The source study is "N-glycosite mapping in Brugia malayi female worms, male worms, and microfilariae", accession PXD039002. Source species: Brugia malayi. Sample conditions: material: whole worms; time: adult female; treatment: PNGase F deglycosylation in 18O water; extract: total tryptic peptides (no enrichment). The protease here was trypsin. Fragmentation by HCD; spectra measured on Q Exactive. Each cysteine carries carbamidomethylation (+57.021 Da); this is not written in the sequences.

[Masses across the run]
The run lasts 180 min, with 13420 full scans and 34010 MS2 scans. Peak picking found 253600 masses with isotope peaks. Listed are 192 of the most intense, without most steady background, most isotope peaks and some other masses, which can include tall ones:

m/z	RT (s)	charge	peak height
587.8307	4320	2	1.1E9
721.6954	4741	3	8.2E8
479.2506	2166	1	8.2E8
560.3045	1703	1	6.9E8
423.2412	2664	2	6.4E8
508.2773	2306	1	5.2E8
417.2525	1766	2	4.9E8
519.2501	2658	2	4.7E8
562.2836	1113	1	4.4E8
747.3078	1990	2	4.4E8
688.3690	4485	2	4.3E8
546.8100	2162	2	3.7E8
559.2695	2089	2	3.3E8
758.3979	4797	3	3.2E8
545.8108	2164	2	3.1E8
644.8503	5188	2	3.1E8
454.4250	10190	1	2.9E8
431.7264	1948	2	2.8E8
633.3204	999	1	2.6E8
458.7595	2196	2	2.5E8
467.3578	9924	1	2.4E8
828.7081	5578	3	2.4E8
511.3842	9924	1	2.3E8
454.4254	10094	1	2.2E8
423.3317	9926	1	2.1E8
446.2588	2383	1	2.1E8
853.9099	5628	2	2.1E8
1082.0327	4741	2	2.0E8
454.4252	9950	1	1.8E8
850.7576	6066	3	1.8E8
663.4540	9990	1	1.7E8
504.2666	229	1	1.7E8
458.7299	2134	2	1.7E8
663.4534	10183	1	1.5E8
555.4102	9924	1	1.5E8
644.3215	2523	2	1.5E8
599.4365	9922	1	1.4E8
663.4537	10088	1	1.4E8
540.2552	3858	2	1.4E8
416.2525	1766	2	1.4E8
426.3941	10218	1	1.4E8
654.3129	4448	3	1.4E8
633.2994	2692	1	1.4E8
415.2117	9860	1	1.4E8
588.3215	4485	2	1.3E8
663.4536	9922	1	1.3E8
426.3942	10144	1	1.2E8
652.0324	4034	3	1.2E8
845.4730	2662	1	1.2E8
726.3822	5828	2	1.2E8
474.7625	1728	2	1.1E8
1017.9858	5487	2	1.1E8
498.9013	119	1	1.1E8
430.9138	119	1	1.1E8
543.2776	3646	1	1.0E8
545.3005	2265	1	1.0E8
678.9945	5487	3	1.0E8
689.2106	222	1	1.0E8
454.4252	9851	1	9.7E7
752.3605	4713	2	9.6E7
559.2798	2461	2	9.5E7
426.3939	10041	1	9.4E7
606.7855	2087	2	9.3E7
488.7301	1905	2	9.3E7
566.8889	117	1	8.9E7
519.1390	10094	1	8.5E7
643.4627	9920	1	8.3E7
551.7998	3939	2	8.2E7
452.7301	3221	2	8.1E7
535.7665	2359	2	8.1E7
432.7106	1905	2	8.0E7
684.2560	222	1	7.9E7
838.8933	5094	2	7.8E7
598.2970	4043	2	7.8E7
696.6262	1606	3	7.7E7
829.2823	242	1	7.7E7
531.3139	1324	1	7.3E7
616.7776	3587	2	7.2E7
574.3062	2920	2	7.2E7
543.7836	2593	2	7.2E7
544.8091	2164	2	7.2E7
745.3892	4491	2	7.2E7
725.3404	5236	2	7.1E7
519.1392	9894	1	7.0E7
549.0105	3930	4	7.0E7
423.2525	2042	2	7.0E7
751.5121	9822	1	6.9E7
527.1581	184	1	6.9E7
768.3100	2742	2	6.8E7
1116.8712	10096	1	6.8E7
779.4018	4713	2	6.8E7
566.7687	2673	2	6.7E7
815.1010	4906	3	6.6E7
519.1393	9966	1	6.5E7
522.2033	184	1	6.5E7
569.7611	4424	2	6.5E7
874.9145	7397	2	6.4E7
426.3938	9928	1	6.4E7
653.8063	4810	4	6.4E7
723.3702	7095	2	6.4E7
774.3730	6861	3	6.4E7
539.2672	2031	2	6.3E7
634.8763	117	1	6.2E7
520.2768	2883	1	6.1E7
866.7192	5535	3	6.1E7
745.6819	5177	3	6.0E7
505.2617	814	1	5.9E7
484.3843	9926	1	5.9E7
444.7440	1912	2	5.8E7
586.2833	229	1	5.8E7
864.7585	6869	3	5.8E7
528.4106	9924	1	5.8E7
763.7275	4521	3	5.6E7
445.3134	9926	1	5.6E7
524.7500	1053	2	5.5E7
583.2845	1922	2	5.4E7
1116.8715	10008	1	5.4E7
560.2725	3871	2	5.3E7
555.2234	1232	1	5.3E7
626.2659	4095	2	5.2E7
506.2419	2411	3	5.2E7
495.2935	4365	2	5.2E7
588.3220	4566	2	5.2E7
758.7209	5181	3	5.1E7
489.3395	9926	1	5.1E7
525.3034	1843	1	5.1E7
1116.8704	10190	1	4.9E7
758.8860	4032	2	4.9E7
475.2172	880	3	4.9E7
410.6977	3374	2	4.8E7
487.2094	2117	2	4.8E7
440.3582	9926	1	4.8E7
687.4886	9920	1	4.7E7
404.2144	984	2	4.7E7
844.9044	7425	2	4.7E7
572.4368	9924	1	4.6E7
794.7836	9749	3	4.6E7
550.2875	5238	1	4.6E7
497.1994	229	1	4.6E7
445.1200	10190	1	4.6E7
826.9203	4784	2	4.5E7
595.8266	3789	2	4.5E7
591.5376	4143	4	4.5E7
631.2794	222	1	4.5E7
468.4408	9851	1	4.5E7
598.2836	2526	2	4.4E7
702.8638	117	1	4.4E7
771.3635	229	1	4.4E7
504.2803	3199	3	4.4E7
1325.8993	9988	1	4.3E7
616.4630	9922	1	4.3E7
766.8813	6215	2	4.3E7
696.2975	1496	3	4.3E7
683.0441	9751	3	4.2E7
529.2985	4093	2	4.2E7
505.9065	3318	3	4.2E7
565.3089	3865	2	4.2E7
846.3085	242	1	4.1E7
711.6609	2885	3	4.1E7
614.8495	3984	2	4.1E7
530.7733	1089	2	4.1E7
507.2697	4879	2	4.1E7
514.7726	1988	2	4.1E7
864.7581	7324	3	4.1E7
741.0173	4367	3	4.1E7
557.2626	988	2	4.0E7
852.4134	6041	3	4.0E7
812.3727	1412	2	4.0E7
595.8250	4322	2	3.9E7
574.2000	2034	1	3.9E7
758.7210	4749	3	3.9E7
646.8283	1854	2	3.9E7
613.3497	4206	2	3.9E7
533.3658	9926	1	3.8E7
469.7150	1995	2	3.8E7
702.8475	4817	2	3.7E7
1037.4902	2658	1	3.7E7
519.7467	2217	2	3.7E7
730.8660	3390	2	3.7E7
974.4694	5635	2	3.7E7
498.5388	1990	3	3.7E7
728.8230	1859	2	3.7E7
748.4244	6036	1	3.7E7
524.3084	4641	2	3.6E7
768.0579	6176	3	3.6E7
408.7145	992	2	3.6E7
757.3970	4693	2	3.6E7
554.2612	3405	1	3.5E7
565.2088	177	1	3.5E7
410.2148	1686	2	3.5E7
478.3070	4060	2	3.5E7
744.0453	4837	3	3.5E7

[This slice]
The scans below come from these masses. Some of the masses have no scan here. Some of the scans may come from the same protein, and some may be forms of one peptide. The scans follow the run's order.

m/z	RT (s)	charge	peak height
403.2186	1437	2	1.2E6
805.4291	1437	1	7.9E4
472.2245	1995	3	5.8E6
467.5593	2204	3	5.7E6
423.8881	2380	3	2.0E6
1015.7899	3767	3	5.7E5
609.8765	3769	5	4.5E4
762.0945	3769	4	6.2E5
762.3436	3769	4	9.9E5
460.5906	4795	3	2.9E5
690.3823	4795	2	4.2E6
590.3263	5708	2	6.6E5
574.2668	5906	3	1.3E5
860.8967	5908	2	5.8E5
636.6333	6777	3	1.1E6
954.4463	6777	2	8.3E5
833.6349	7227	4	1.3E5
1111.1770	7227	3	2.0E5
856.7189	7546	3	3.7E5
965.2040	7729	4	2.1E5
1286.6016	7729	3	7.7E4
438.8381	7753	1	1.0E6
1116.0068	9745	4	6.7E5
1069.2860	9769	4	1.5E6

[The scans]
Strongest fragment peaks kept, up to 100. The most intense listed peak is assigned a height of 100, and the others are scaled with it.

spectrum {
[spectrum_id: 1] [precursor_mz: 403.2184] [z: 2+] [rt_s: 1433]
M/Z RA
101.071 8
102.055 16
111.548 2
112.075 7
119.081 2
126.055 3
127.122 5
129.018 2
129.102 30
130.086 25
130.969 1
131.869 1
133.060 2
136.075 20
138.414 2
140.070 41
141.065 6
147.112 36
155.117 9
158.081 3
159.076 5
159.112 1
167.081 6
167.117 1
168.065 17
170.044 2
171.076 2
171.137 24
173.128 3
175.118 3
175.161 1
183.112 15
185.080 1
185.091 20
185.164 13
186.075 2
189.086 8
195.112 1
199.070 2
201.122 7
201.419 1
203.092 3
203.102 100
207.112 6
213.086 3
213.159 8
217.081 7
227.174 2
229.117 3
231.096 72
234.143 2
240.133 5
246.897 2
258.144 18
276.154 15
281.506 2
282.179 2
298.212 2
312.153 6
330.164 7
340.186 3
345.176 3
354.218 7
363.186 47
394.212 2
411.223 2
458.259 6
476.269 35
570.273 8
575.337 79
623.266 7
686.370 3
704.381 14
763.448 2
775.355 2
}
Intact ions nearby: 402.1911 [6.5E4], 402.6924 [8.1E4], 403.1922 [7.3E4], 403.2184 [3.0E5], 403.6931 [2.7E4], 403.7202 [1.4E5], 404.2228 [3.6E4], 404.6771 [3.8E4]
Peak annotations:
E immonium 102.055
y1-H2O+ 129.102
y1-NH3+ 130.086
y1+ 147.112
internal-LS-CO 173.128
internal-LS-H2O 183.112
internal-VL-CO 185.164
internal-SE-CO 189.086
internal-SE-H2O 199.070
internal-LS 201.122
a2+ 203.102
b2-H2O+ 213.086
internal-VL 213.159
internal-SE 217.081
internal-EV 229.117
b2+ 231.096
y2-H2O+ 258.144
y2+ 276.154
b3-H2O+ 312.153
b3+ 330.164
y3-H2O+ 345.176
y3+ 363.186
parent-H2O++ 394.212
y4-H2O+ 458.259
y4+ 476.269
y5+ 575.337
y6-H2O+ 686.370
y6+ 704.381
Peptide: TEVLSEK (confidence 99%)

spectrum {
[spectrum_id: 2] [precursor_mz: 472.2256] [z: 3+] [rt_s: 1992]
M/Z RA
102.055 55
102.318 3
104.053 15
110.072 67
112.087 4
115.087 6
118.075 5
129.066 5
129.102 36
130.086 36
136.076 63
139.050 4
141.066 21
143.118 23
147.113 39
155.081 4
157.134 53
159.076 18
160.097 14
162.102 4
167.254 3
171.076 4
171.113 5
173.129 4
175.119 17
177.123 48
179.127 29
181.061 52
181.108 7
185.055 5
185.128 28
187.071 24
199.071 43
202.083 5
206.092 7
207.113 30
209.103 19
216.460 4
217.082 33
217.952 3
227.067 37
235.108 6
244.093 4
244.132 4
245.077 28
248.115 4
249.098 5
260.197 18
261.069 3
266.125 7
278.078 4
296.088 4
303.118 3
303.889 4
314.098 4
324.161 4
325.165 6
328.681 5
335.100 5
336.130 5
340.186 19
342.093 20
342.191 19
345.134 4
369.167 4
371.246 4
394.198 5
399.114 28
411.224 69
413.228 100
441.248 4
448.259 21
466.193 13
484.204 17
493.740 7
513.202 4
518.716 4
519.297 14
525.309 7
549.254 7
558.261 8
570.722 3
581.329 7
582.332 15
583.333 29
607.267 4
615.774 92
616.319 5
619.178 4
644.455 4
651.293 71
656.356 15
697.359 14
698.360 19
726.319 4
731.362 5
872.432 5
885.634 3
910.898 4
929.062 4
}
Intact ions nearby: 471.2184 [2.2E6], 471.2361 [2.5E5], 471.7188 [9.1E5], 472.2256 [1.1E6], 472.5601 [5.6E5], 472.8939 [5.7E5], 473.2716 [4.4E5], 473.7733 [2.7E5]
Peak annotations:
E immonium 102.055
M immonium 104.053
H immonium 110.072
y1-H2O+ 129.102
y1-NH3+ 130.086
y1+ 147.113
a2+ 157.134
b2+ 185.128
y2+ 260.197
internal-HAG 266.125
y6++ 328.681
y4+ 448.259
y9++ 493.740
y5+ 519.297
y10-H2O++ 549.254
y10++ 558.261
y11-NH3++ 607.267
y11++ 615.774
y12++ 651.293
y6+ 656.356
y8+ 872.432
Peptide: IADENSEHAGMLK (confidence 99%)

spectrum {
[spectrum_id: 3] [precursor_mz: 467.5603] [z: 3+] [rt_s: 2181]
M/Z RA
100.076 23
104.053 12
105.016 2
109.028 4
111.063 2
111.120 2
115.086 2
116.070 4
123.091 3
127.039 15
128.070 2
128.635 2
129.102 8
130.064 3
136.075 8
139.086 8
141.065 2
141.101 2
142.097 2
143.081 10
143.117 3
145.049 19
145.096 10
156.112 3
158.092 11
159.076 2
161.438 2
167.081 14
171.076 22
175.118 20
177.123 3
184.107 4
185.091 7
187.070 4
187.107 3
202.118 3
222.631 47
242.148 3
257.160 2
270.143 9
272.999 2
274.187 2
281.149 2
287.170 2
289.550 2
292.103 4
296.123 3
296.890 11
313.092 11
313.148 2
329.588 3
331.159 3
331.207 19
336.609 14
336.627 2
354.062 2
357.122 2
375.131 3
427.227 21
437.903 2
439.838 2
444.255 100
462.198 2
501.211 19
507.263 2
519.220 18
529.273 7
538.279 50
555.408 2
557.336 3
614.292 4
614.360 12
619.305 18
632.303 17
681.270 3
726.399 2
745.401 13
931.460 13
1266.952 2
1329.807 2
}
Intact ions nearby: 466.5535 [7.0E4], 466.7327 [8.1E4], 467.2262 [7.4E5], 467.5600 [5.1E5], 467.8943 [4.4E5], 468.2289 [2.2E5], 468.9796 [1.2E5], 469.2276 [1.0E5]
Peak annotations: no assignments
Peptide: no peptide assigned

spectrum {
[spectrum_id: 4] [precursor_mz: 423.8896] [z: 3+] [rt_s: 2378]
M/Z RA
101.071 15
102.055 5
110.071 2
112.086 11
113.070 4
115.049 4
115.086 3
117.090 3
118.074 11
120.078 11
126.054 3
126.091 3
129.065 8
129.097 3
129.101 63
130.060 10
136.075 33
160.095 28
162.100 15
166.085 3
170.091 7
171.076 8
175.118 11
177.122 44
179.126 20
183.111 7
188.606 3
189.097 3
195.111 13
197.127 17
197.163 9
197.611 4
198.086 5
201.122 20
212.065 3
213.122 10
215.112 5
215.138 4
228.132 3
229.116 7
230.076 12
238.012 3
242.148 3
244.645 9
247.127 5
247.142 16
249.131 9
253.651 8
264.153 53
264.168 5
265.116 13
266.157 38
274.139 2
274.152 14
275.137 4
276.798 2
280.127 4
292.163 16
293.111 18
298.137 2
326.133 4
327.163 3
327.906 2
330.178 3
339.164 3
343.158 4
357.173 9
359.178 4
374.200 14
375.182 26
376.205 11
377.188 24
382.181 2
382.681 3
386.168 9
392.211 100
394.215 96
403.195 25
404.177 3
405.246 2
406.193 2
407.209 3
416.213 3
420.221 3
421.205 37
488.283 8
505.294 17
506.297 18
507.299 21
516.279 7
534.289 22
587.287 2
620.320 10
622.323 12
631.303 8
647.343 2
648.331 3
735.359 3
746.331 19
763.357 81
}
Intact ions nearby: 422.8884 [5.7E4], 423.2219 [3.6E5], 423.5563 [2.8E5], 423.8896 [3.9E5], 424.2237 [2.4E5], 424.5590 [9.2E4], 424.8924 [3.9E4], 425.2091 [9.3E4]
Peak annotations: no assignments
Peptide: no reliable match

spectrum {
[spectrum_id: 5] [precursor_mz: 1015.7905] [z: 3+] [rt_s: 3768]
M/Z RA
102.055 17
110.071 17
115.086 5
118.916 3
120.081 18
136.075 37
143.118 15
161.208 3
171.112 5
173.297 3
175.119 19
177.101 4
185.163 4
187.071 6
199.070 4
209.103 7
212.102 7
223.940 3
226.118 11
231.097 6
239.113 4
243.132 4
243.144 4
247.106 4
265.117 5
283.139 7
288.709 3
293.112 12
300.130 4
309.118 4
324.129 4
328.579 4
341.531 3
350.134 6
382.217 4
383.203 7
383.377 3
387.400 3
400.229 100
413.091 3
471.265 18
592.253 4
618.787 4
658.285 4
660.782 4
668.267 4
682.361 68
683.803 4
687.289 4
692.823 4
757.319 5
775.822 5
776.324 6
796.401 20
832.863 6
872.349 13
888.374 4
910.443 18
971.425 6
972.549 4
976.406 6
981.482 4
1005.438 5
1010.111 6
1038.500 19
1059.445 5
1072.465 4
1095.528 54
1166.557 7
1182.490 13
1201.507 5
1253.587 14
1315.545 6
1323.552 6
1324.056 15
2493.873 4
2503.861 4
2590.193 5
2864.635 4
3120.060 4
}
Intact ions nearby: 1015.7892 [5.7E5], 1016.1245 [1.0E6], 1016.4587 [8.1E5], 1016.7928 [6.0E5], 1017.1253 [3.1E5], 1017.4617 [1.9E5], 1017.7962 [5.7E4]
Peak annotations:
E immonium 102.055
H immonium 110.071
F immonium 120.081
Y immonium 136.075
internal-GL-CO 143.118
internal-GL 171.112
y1+ 175.119
a2+ 177.101
internal-GE 187.071
internal-HA 209.103
internal-NP 212.102
internal-PQ 226.118
internal-ET 231.097
internal-TH 239.113
internal-LE 243.132
internal-EY-CO 265.117
internal-PNA 283.139
internal-EY 293.112
internal-ANN 300.130
internal-HAD 324.129
internal-YEG 350.134
y3-H2O+ 382.217
y3-NH3+ 383.203
y3+ 400.229
y4+ 471.265
b12-H2O++ 592.253
y13-NH3++ 618.787
b7-H2O+ 668.267
y6+ 682.361
b8+ 757.319
b15++ 775.822
b15++ isotope 776.324
y7+ 796.401
b9+ 872.349
y8+ 910.443
b10+ 971.425
y9+ 981.482
parent-NH3+++ 1010.111
y10+ 1038.500
b22-H2O++ 1059.445
b11+ 1072.465
y11+ 1095.528
y12+ 1166.557
b24++ 1182.490
b12+ 1201.507
y13+ 1253.587
b27++ 1323.552
b27++ isotope 1324.056
Peptide: GFGGETHADVTEYEGLESAGGANNPNAPQR (confidence 99%)

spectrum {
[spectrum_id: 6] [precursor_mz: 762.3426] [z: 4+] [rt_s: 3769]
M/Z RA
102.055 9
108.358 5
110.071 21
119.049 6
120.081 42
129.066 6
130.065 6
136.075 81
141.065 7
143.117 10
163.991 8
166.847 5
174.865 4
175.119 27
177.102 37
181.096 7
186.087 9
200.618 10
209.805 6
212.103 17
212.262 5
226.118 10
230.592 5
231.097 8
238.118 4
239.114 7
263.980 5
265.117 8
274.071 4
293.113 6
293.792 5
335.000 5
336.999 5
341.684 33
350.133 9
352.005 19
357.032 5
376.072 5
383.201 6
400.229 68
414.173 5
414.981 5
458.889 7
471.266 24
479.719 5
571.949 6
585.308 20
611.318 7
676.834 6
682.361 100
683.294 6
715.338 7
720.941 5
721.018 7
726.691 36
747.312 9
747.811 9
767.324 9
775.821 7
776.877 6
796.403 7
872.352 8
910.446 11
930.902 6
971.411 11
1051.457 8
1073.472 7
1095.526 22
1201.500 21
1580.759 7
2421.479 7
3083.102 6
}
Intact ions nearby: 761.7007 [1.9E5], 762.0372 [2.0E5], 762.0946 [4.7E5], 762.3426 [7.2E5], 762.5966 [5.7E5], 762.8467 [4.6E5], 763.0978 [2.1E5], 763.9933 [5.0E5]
Peak annotations:
E immonium 102.055
H immonium 110.071
F immonium 120.081
internal-AG 129.066
Y immonium 136.075
y1+ 175.119
a2+ 177.102
internal-AN 186.087
y3++ 200.618
internal-NP 212.103
internal-PQ 226.118
internal-ET 231.097
internal-TH 239.114
internal-EY-CO 265.117
internal-EY 293.113
y6++ 341.684
internal-YEG 350.133
y3-NH3+ 383.201
y3+ 400.229
y4+ 471.266
y5+ 585.308
y6+ 682.361
b14++ 747.312
b14++ isotope 747.811
b15++ 775.821
y16++ 776.877
y7+ 796.403
b9+ 872.352
y8+ 910.446
b10+ 971.411
y11+ 1095.526
b12+ 1201.500
Peptide: GFGGETHADVTEYEGLESAGGANNPNAPQR selected as M+1 (confidence 90%)

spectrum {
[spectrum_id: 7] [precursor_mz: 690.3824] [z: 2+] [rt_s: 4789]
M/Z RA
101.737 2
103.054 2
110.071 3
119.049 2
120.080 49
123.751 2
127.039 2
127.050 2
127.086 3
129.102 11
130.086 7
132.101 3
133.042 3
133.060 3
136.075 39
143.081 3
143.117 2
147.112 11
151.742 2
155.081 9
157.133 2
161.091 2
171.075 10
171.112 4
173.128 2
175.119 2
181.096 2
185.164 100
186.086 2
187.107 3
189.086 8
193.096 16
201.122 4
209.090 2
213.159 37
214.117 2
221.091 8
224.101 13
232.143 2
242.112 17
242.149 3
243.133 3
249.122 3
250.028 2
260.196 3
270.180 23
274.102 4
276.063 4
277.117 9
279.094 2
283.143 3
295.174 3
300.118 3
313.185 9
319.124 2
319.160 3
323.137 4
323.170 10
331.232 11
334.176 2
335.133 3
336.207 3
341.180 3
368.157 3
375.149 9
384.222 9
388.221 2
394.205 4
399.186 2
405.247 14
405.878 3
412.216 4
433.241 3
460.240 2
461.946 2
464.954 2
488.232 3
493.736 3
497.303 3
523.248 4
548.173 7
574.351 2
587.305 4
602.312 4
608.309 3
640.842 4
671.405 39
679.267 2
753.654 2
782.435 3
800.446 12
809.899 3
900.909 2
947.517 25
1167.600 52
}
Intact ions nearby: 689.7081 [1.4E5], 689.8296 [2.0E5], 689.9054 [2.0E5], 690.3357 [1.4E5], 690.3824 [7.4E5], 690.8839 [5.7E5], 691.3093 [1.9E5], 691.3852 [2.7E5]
Peak annotations:
F immonium 120.080
internal-PG-CO 127.086
y1-H2O+ 129.102
y1-NH3+ 130.086
Y immonium 136.075
internal-IG-CO 143.117
y1+ 147.112
internal-PG 155.081
internal-IG 171.112
a2+ 185.164
internal-SV 187.107
internal-GY-CO 193.096
b2+ 213.159
internal-GY 221.091
internal-PGS-H2O 224.101
internal-PGS 242.112
internal-FE-CO 249.122
y2+ 260.196
b3+ 270.180
internal-FE 277.117
y3+ 331.232
internal-IGY 334.176
y7++ 336.207
internal-PGSV 341.180
internal-GYF 368.157
a4+ 405.247
internal-PGSVA 412.216
b4+ 433.241
y6+ 574.351
y12++ 640.842
y7+ 671.405
y8-H2O+ 782.435
y8+ 800.446
y9+ 947.517
y11+ 1167.600
Peptide: VIGYFEPGSVALK (confidence 99%)

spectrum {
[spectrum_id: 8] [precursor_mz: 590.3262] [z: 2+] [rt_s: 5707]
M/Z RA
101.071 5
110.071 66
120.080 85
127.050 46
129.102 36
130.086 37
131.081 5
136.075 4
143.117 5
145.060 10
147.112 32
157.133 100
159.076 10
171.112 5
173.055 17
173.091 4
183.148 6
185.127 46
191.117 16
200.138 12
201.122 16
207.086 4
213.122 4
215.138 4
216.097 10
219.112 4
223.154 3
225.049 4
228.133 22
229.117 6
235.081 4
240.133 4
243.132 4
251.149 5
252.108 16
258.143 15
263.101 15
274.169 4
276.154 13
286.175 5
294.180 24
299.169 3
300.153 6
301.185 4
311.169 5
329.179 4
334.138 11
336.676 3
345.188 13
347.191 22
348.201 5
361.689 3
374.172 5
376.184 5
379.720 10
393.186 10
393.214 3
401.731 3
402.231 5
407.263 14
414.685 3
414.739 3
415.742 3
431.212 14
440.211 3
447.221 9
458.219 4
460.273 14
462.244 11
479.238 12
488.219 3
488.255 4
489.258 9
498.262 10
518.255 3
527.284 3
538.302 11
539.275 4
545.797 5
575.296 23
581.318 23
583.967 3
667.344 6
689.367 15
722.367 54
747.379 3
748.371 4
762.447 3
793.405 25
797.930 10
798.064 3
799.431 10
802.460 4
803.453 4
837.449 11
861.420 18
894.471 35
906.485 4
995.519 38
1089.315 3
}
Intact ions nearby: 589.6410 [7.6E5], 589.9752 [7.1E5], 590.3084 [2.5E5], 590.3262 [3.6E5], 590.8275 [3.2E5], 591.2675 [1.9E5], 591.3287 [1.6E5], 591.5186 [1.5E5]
Peak annotations:
F immonium 120.080
y1-H2O+ 129.102
y1-NH3+ 130.086
y1+ 147.112
a2+ 157.133
b2+ 185.127
internal-TGG 216.097
internal-GGI 228.133
b3+ 286.175
y2+ 294.180
internal-GIE 300.153
internal-LTGG 329.179
internal-IEM 374.172
y3+ 407.263
y9-H2O++ 489.258
y9++ 498.262
y4+ 538.302
y10-H2O++ 545.797
parent-H2O++ 581.318
y5+ 667.344
y7+ 837.449
y8+ 894.471
y9+ 995.519
Peptide: ALTGGIEMLFK (confidence 99%)

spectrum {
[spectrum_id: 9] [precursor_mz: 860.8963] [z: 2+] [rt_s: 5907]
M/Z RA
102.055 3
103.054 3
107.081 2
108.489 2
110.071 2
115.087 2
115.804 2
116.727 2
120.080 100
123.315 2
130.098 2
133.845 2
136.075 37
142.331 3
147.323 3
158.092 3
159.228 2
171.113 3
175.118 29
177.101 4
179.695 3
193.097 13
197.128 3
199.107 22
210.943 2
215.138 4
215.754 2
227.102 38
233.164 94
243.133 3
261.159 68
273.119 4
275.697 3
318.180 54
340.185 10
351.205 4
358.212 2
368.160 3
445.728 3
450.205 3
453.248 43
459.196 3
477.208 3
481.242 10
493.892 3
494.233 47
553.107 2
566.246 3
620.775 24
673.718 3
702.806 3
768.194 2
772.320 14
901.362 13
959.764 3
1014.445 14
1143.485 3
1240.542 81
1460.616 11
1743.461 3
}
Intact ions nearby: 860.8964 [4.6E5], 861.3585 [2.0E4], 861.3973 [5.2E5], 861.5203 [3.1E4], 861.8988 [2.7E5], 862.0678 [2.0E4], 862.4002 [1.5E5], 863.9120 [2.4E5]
Peak annotations:
E immonium 102.055
F immonium 120.080
Y immonium 136.075
y1-NH3+ 158.092
internal-LG 171.113
y1+ 175.118
internal-PE-CO 199.107
internal-EL-CO 215.138
internal-PE 227.102
a2+ 233.164
internal-EL 243.133
b2+ 261.159
y2-NH3+ 273.119
b3+ 318.180
internal-PEL 340.185
a4+ 453.248
y4-NH3+ 477.208
b4+ 481.242
y4+ 494.233
y10++ 620.775
y6+ 772.320
y7+ 901.362
y8+ 1014.445
y9+ 1143.485
y10+ 1240.542
y12+ 1460.616
Peptide: FLGYPELEYDGFDR (confidence 99%)

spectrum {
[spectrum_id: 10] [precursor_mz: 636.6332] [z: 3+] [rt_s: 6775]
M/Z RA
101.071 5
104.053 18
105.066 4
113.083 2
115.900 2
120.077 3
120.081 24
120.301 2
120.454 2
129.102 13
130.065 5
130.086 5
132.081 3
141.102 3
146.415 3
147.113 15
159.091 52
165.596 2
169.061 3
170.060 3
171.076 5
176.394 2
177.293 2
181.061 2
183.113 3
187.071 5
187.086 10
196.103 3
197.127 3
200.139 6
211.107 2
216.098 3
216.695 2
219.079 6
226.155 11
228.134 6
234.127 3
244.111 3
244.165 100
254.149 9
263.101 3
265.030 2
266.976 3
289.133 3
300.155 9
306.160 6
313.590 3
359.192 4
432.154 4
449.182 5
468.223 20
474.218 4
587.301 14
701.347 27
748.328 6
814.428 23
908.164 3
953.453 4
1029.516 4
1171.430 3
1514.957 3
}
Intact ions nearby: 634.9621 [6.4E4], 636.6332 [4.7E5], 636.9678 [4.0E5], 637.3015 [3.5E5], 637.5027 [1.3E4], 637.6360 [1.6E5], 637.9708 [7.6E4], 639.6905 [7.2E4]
Peak annotations:
Q immonium 101.071
M immonium 104.053
F immonium 120.081
y1-H2O+ 129.102
y1-NH3+ 130.086
y1+ 147.113
W immonium 159.091
b2-H2O+ 169.061
b2+ 187.071
internal-LN-CO 200.139
internal-SQ 216.098
internal-MS 219.079
y2-H2O+ 226.155
internal-LN 228.134
y2+ 244.165
internal-FD 263.101
b3+ 300.155
y3+ 359.192
internal-WFD 449.182
b4-H2O+ 468.223
y4+ 474.218
y5+ 587.301
y6+ 701.347
b6+ 748.328
y7+ 814.428
y9+ 1029.516
Peptide: EGIWFDMSQLNLDDPK (confidence 99%)

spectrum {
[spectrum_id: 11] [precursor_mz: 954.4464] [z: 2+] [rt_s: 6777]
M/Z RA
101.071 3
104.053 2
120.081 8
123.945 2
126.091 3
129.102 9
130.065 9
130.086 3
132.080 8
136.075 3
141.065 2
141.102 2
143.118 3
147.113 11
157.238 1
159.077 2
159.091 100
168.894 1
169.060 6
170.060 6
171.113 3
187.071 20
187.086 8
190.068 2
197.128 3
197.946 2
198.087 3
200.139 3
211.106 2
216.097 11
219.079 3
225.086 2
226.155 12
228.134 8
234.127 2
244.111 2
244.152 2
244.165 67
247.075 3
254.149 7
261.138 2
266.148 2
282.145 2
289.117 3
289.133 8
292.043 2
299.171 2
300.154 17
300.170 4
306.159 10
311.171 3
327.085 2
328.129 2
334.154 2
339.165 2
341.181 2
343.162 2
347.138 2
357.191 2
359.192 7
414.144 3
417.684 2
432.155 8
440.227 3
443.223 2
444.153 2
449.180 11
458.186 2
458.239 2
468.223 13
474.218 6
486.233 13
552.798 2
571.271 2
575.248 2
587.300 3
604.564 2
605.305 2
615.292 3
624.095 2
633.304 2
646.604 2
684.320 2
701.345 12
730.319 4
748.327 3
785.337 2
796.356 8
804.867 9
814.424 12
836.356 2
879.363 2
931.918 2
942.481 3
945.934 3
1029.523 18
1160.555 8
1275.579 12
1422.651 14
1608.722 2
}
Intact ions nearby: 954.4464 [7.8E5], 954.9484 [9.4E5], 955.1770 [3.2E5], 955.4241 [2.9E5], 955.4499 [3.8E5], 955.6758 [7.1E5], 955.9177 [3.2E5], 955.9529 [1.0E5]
Same neutral mass as scan 10, at another charge and at about the same time. Shared peaks include scan 10's y1+, y2+, y3+, y4+, y5+, y6+, y7+ and y9+.
Peak annotations:
Q immonium 101.071
M immonium 104.053
F immonium 120.081
y1-H2O+ 129.102
y1-NH3+ 130.086
internal-GI-CO 143.118
y1+ 147.113
a2+ 159.077
W immonium 159.091
b2-H2O+ 169.060
internal-GI 171.113
b2+ 187.071
internal-SQ-H2O 198.087
internal-LN-CO 200.139
internal-SQ 216.097
internal-MS 219.079
y2-H2O+ 226.155
internal-LN 228.134
y2+ 244.165
internal-DM 247.075
b3-H2O+ 282.145
b3+ 300.154
internal-IW 300.170
internal-WF-CO 306.159
internal-WF 334.154
y3-H2O+ 341.181
internal-NLD 343.162
internal-MSQ 347.138
internal-GIW 357.191
y3+ 359.192
internal-SQLN 443.223
internal-WFD 449.180
internal-NLDD 458.186
a4+ 458.239
b4-H2O+ 468.223
y4+ 474.218
b4+ 486.233
y5+ 587.300
a5+ 605.305
b5-H2O+ 615.292
b5+ 633.304
y6-NH3+ 684.320
y6+ 701.345
b6-H2O+ 730.319
b6+ 748.327
y13-NH3++ 796.356
y13++ 804.867
y7+ 814.424
b7+ 879.363
y8+ 942.481
parent-NH3++ 945.934
y9+ 1029.523
y10+ 1160.555
y11+ 1275.579
y12+ 1422.651
y13+ 1608.722
Peptide: EGIWFDMSQLNLDDPK (confidence 99%)

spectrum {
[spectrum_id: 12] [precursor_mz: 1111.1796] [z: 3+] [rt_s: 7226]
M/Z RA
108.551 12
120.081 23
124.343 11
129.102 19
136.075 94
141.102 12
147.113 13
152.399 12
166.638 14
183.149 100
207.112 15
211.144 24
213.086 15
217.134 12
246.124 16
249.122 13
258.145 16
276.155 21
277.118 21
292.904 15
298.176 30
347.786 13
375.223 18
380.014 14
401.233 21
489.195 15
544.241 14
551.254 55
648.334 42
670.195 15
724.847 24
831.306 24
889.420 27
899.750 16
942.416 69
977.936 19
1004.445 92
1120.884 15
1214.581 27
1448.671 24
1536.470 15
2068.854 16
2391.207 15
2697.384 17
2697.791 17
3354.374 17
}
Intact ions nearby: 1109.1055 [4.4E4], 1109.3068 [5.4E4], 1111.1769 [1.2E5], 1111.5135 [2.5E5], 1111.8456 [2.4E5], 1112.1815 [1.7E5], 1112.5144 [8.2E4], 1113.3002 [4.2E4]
Peak annotations:
F immonium 120.081
y1-H2O+ 129.102
Y immonium 136.075
y1+ 147.113
internal-PI-CO 183.149
internal-PI 211.144
internal-DP 213.086
a2+ 217.134
internal-FE-CO 249.122
y2-H2O+ 258.145
y2+ 276.155
internal-FE 277.118
internal-PIS 298.176
y3+ 375.223
b3+ 401.233
internal-PFED 489.195
internal-PISMD 544.241
b9++ 551.254
y5+ 648.334
b12++ 724.847
b7+ 889.420
y16++ 942.416
y17++ 977.936
b8+ 1004.445
b10+ 1214.581
b12+ 1448.671
Peptide: MLRPFEDDPIYAPISMDTEGEFESWVEK (confidence 90%)

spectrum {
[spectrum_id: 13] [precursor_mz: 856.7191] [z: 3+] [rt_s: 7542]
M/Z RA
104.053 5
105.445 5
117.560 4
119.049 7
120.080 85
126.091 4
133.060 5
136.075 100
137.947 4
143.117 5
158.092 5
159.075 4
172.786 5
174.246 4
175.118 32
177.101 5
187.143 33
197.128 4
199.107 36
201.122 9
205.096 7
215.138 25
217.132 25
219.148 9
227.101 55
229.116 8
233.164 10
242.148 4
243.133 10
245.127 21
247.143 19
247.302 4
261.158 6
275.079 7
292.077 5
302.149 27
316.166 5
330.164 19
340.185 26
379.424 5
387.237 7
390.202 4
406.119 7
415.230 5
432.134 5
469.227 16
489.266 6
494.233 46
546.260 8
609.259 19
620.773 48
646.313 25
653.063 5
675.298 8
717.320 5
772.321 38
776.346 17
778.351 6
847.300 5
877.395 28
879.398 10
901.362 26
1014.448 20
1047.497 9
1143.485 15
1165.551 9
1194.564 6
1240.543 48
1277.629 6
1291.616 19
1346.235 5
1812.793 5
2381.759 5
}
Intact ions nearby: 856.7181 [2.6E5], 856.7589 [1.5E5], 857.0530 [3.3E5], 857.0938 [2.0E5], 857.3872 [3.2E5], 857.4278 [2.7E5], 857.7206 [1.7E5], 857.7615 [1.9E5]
Relative to scan 9, the neutral mass is about 847.36 Da heavier. Recurring here: scan 9's y1+, y4+, y6+, y7+, y8+, y9+, y10+ and y10++.
Peak annotations:
M immonium 104.053
F immonium 120.080
Y immonium 136.075
y1-NH3+ 158.092
y1+ 175.118
internal-GF-CO 177.101
a2+ 187.143
b2-H2O+ 197.128
internal-PE-CO 199.107
internal-LD-CO 201.122
internal-GF 205.096
b2+ 215.138
internal-PE 227.101
internal-LD 229.116
internal-FL-CO 233.164
internal-EL 243.133
internal-FL 261.158
internal-NC 275.079
internal-CM 292.077
b3+ 330.164
internal-PEL 340.185
internal-NCM 406.119
internal-PELE 469.227
y4+ 494.233
y5+ 609.259
y10++ 620.773
b6+ 717.320
y6+ 772.321
y13-H2O++ 778.351
y7+ 901.362
y8+ 1014.448
y9+ 1143.485
y10+ 1240.543
Peptide: TLDINCMFLGYPELEYDGFDR (confidence 99%)

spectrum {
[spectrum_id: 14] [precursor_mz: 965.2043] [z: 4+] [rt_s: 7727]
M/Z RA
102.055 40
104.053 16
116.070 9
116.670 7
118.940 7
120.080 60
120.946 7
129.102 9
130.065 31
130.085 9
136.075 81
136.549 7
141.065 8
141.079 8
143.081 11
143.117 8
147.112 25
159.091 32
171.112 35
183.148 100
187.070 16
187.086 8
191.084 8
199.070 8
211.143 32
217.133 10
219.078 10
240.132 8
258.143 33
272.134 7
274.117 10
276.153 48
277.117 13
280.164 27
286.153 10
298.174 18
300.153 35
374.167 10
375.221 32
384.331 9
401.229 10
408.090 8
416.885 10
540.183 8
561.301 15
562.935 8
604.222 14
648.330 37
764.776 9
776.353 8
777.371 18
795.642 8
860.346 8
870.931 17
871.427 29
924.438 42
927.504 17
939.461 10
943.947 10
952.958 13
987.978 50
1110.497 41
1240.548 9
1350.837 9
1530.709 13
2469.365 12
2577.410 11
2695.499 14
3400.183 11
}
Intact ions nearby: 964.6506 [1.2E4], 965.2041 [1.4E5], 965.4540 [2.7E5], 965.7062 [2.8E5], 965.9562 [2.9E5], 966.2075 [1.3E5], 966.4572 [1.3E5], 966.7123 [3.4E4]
Relative to scan 12, the neutral mass is about 526.27 Da heavier. Shared peaks include scan 12's y1+, y2+, y3+ and y5+. Moved by the same mass, divided by the ion's charge: scan 12's b3+ to 927.504 (b8+ here), b8+ to 1530.709 (b13+ here), b12++ to 987.978 (b17++ here).
Peak annotations:
E immonium 102.055
M immonium 104.053
F immonium 120.080
y1-H2O+ 129.102
y2-NH3++ 130.065
y1-NH3+ 130.085
Y immonium 136.075
a2+ 143.117
y1+ 147.112
W immonium 159.091
b2+ 171.112
internal-PI-CO 183.148
internal-GE 187.070
internal-SM-CO 191.084
internal-PI 211.143
internal-SM 219.078
y2-H2O+ 258.143
internal-SW 274.117
y2+ 276.153
internal-FE 277.117
internal-PIS-H2O 280.164
internal-WV 286.153
internal-PIS 298.174
b3+ 300.153
internal-PFE 374.167
y3+ 375.221
internal-MLR 401.229
y4+ 561.301
internal-PFEDD 604.222
y5+ 648.330
y6+ 777.371
b15++ 870.931
b15++ isotope 871.427
y7+ 924.438
b8+ 927.504
b16-NH3++ 943.947
b17++ 987.978
y9+ 1110.497
b13+ 1530.709
Peptide: IGEVQMLRPFEDDPIYAPISMDTEGEFESWVEK (confidence 90%)

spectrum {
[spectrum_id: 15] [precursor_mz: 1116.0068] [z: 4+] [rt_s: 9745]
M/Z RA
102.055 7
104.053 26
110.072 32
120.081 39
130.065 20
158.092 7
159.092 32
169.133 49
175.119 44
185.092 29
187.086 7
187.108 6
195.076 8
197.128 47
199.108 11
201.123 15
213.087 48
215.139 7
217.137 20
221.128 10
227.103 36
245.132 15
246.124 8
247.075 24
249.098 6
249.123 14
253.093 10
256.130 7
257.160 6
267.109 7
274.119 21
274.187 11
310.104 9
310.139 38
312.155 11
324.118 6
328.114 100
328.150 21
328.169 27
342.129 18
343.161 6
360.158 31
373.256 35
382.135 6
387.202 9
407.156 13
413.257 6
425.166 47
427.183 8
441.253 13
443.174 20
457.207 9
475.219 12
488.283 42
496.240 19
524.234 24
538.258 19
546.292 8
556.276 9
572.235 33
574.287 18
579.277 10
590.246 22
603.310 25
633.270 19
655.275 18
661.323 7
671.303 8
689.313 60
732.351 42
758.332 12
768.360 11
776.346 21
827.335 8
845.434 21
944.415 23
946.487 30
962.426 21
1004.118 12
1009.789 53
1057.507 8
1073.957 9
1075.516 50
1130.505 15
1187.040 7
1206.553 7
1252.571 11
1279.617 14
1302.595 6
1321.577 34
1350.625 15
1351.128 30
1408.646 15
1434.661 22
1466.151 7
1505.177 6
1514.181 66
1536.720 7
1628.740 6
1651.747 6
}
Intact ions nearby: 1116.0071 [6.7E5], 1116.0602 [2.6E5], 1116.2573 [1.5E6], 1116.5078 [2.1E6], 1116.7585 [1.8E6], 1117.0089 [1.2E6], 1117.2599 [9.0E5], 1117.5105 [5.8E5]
Peak annotations:
E immonium 102.055
M immonium 104.053
H immonium 110.072
F immonium 120.081
y1-NH3+ 158.092
W immonium 159.092
internal-PV-CO 169.133
y1+ 175.119
a2+ 185.092
internal-VS 187.108
b2-H2O+ 195.076
internal-PV 197.128
internal-PE-CO 199.108
b2+ 213.087
internal-TL 215.139
internal-LM-CO 217.137
internal-TF-CO 221.128
internal-PE 227.103
internal-LM 245.132
internal-SW-CO 246.124
internal-MD 247.075
internal-EH-H2O 249.098
internal-TF 249.123
internal-HD 253.093
y2-NH3+ 257.160
internal-EH 267.109
internal-SW 274.119
y2+ 274.187
internal-PET-H2O 310.139
internal-DPV 312.155
b3-H2O+ 324.118
internal-PDD 328.114
internal-PET 328.150
internal-PVM 328.169
b3+ 342.129
internal-IND 343.161
internal-LMD 360.158
y3+ 373.256
internal-DEH 382.135
internal-SWL 387.202
b4-H2O+ 425.166
internal-DDPV 427.183
internal-PVMI 441.253
b4+ 443.174
internal-PETF 475.219
y4+ 488.283
internal-PDDPV 524.234
b5-H2O+ 572.235
internal-PETFV 574.287
b5+ 590.246
y5+ 603.310
internal-PDDPVM 655.275
a6+ 661.323
b6-H2O+ 671.303
b6+ 689.313
y6+ 732.351
b7-H2O+ 758.332
b7+ 776.346
y7+ 845.434
b8-H2O+ 944.415
y8+ 946.487
b8+ 962.426
y26+++ 1009.789
b9-H2O+ 1057.507
y18++ 1073.957
b9+ 1075.516
y19++ 1130.505
y20++ 1187.040
b10+ 1206.553
y21++ 1252.571
y11+ 1279.617
b11+ 1321.577
y23++ 1350.625
y23++ isotope 1351.128
b12+ 1434.661
y26-H2O++ 1505.177
y26++ 1514.181
y13+ 1536.720
b14-H2O+ 1628.740
y14+ 1651.747
Peptide: DPETFVSWLMDIPDDPVMIINDEHDQEGFETLEDDVVR (confidence 99%)

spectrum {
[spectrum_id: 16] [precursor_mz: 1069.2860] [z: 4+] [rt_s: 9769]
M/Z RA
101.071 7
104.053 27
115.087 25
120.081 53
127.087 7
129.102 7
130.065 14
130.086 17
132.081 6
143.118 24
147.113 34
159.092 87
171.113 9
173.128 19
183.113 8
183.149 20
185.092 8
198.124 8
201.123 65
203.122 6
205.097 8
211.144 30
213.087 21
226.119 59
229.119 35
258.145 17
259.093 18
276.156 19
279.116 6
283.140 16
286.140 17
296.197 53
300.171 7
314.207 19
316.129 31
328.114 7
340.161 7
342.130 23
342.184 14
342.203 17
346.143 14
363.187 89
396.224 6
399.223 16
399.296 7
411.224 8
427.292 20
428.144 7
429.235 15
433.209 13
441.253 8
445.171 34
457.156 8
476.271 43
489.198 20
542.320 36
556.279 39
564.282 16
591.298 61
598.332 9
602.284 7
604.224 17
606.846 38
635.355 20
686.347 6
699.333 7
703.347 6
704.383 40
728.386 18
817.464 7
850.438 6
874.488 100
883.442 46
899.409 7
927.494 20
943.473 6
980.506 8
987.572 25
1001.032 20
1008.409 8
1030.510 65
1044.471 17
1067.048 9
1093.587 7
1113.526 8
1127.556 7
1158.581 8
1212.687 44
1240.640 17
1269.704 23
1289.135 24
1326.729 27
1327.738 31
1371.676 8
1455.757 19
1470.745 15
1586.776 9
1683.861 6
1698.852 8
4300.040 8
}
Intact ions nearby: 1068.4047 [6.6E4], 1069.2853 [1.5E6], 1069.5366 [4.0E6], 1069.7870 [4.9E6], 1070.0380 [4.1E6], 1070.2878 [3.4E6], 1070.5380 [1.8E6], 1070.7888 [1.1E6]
Peak annotations:
Q immonium 101.071
M immonium 104.053
F immonium 120.081
y1-H2O+ 129.102
y1-NH3+ 130.086
internal-GI-CO 143.118
y1+ 147.113
W immonium 159.092
internal-GI 171.113
a2+ 173.128
b2-H2O+ 183.113
internal-PL-CO 183.149
internal-DP-CO 185.092
internal-PQ-CO 198.124
b2+ 201.123
internal-FG 205.097
internal-PL 211.144
internal-DP 213.087
internal-PQ 226.119
internal-ID 229.119
y2-H2O+ 258.145
internal-EE 259.093
y2+ 276.156
internal-MF 279.116
internal-GPQ 283.140
internal-GID 286.140
b3-H2O+ 296.197
internal-IW 300.171
b3+ 314.207
internal-WE 316.129
internal-DPD 328.114
internal-GGPQ 340.161
internal-PDE 342.130
internal-PLM 342.184
internal-LID 342.203
internal-MVD 346.143
y3+ 363.187
internal-GPQL 396.224
internal-GIDI 399.223
a4+ 399.296
b4+ 427.292
y8-NH3++ 429.235
internal-FGID 433.209
internal-PLMV 441.253
internal-WEE 445.171
internal-DPDE 457.156
y4+ 476.271
internal-PDEF 489.198
b5+ 542.320
internal-PLMVD 556.279
y5+ 591.298
y11-NH3++ 598.332
y11++ 606.846
y12++ 635.355
internal-PDEFPL 699.333
y6+ 704.383
y14++ 728.386
y7+ 817.464
y8+ 874.488
b8+ 883.442
y18++ 927.494
y9+ 987.572
y19++ 1001.032
b9+ 1030.510
b10+ 1127.556
y11+ 1212.687
b11+ 1240.640
y12+ 1269.704
y13+ 1326.729
y13+ isotope 1327.738
b12+ 1371.676
y14+ 1455.757
b13+ 1470.745
y16+ 1683.861
b15+ 1698.852
Peptide: ISLIDPDEFPLMVDIWEEMFGIDIEGGPQLGLIDISEK (confidence 99%)

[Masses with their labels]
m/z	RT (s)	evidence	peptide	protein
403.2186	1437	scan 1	TEVLSEK	bma-csq-1
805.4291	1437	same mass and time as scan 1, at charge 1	TEVLSEK	bma-csq-1
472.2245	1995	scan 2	IADENSEHAGMLK	bma-csq-1
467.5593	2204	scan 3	unassigned	-
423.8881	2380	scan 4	unassigned	-
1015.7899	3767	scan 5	GFGGETHADVTEYEGLESAGGANNPNAPQR	bma-rnp-4
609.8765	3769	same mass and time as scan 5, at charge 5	GFGGETHADVTEYEGLESAGGANNPNAPQR	bma-rnp-4
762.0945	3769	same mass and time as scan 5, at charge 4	GFGGETHADVTEYEGLESAGGANNPNAPQR	bma-rnp-4
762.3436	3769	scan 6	GFGGETHADVTEYEGLESAGGANNPNAPQR selected as M+1	bma-rnp-4
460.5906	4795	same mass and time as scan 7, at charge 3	VIGYFEPGSVALK	bma-csq-1
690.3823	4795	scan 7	VIGYFEPGSVALK	bma-csq-1
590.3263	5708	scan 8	ALTGGIEMLFK	bma-dld-1
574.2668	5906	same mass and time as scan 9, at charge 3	FLGYPELEYDGFDR	bma-csq-1
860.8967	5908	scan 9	FLGYPELEYDGFDR	bma-csq-1
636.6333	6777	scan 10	EGIWFDMSQLNLDDPK	bma-csq-1
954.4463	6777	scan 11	EGIWFDMSQLNLDDPK	bma-csq-1
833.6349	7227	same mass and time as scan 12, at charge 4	MLRPFEDDPIYAPISMDTEGEFESWVEK	bma-csq-1
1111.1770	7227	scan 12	MLRPFEDDPIYAPISMDTEGEFESWVEK	bma-csq-1
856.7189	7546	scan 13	TLDINCMFLGYPELEYDGFDR	bma-csq-1
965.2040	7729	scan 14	IGEVQMLRPFEDDPIYAPISMDTEGEFESWVEK	bma-csq-1
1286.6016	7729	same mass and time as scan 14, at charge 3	IGEVQMLRPFEDDPIYAPISMDTEGEFESWVEK	bma-csq-1
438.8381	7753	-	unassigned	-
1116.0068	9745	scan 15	DPETFVSWLMDIPDDPVMIINDEHDQEGFETLEDDVVR	bma-csq-1
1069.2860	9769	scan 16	ISLIDPDEFPLMVDIWEEMFGIDIEGGPQLGLIDISEK	bma-csq-1

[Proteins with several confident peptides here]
- Scans 1, 2, 7, 9, 10, 11, 12, 13, 14, 15 and 16: 10 peptides of Calsequestrin (bma-csq-1, A0A0H5SQK7). These scans cover residues 24-51, 139-189, 221-253 and 302-368 of its 419 residues.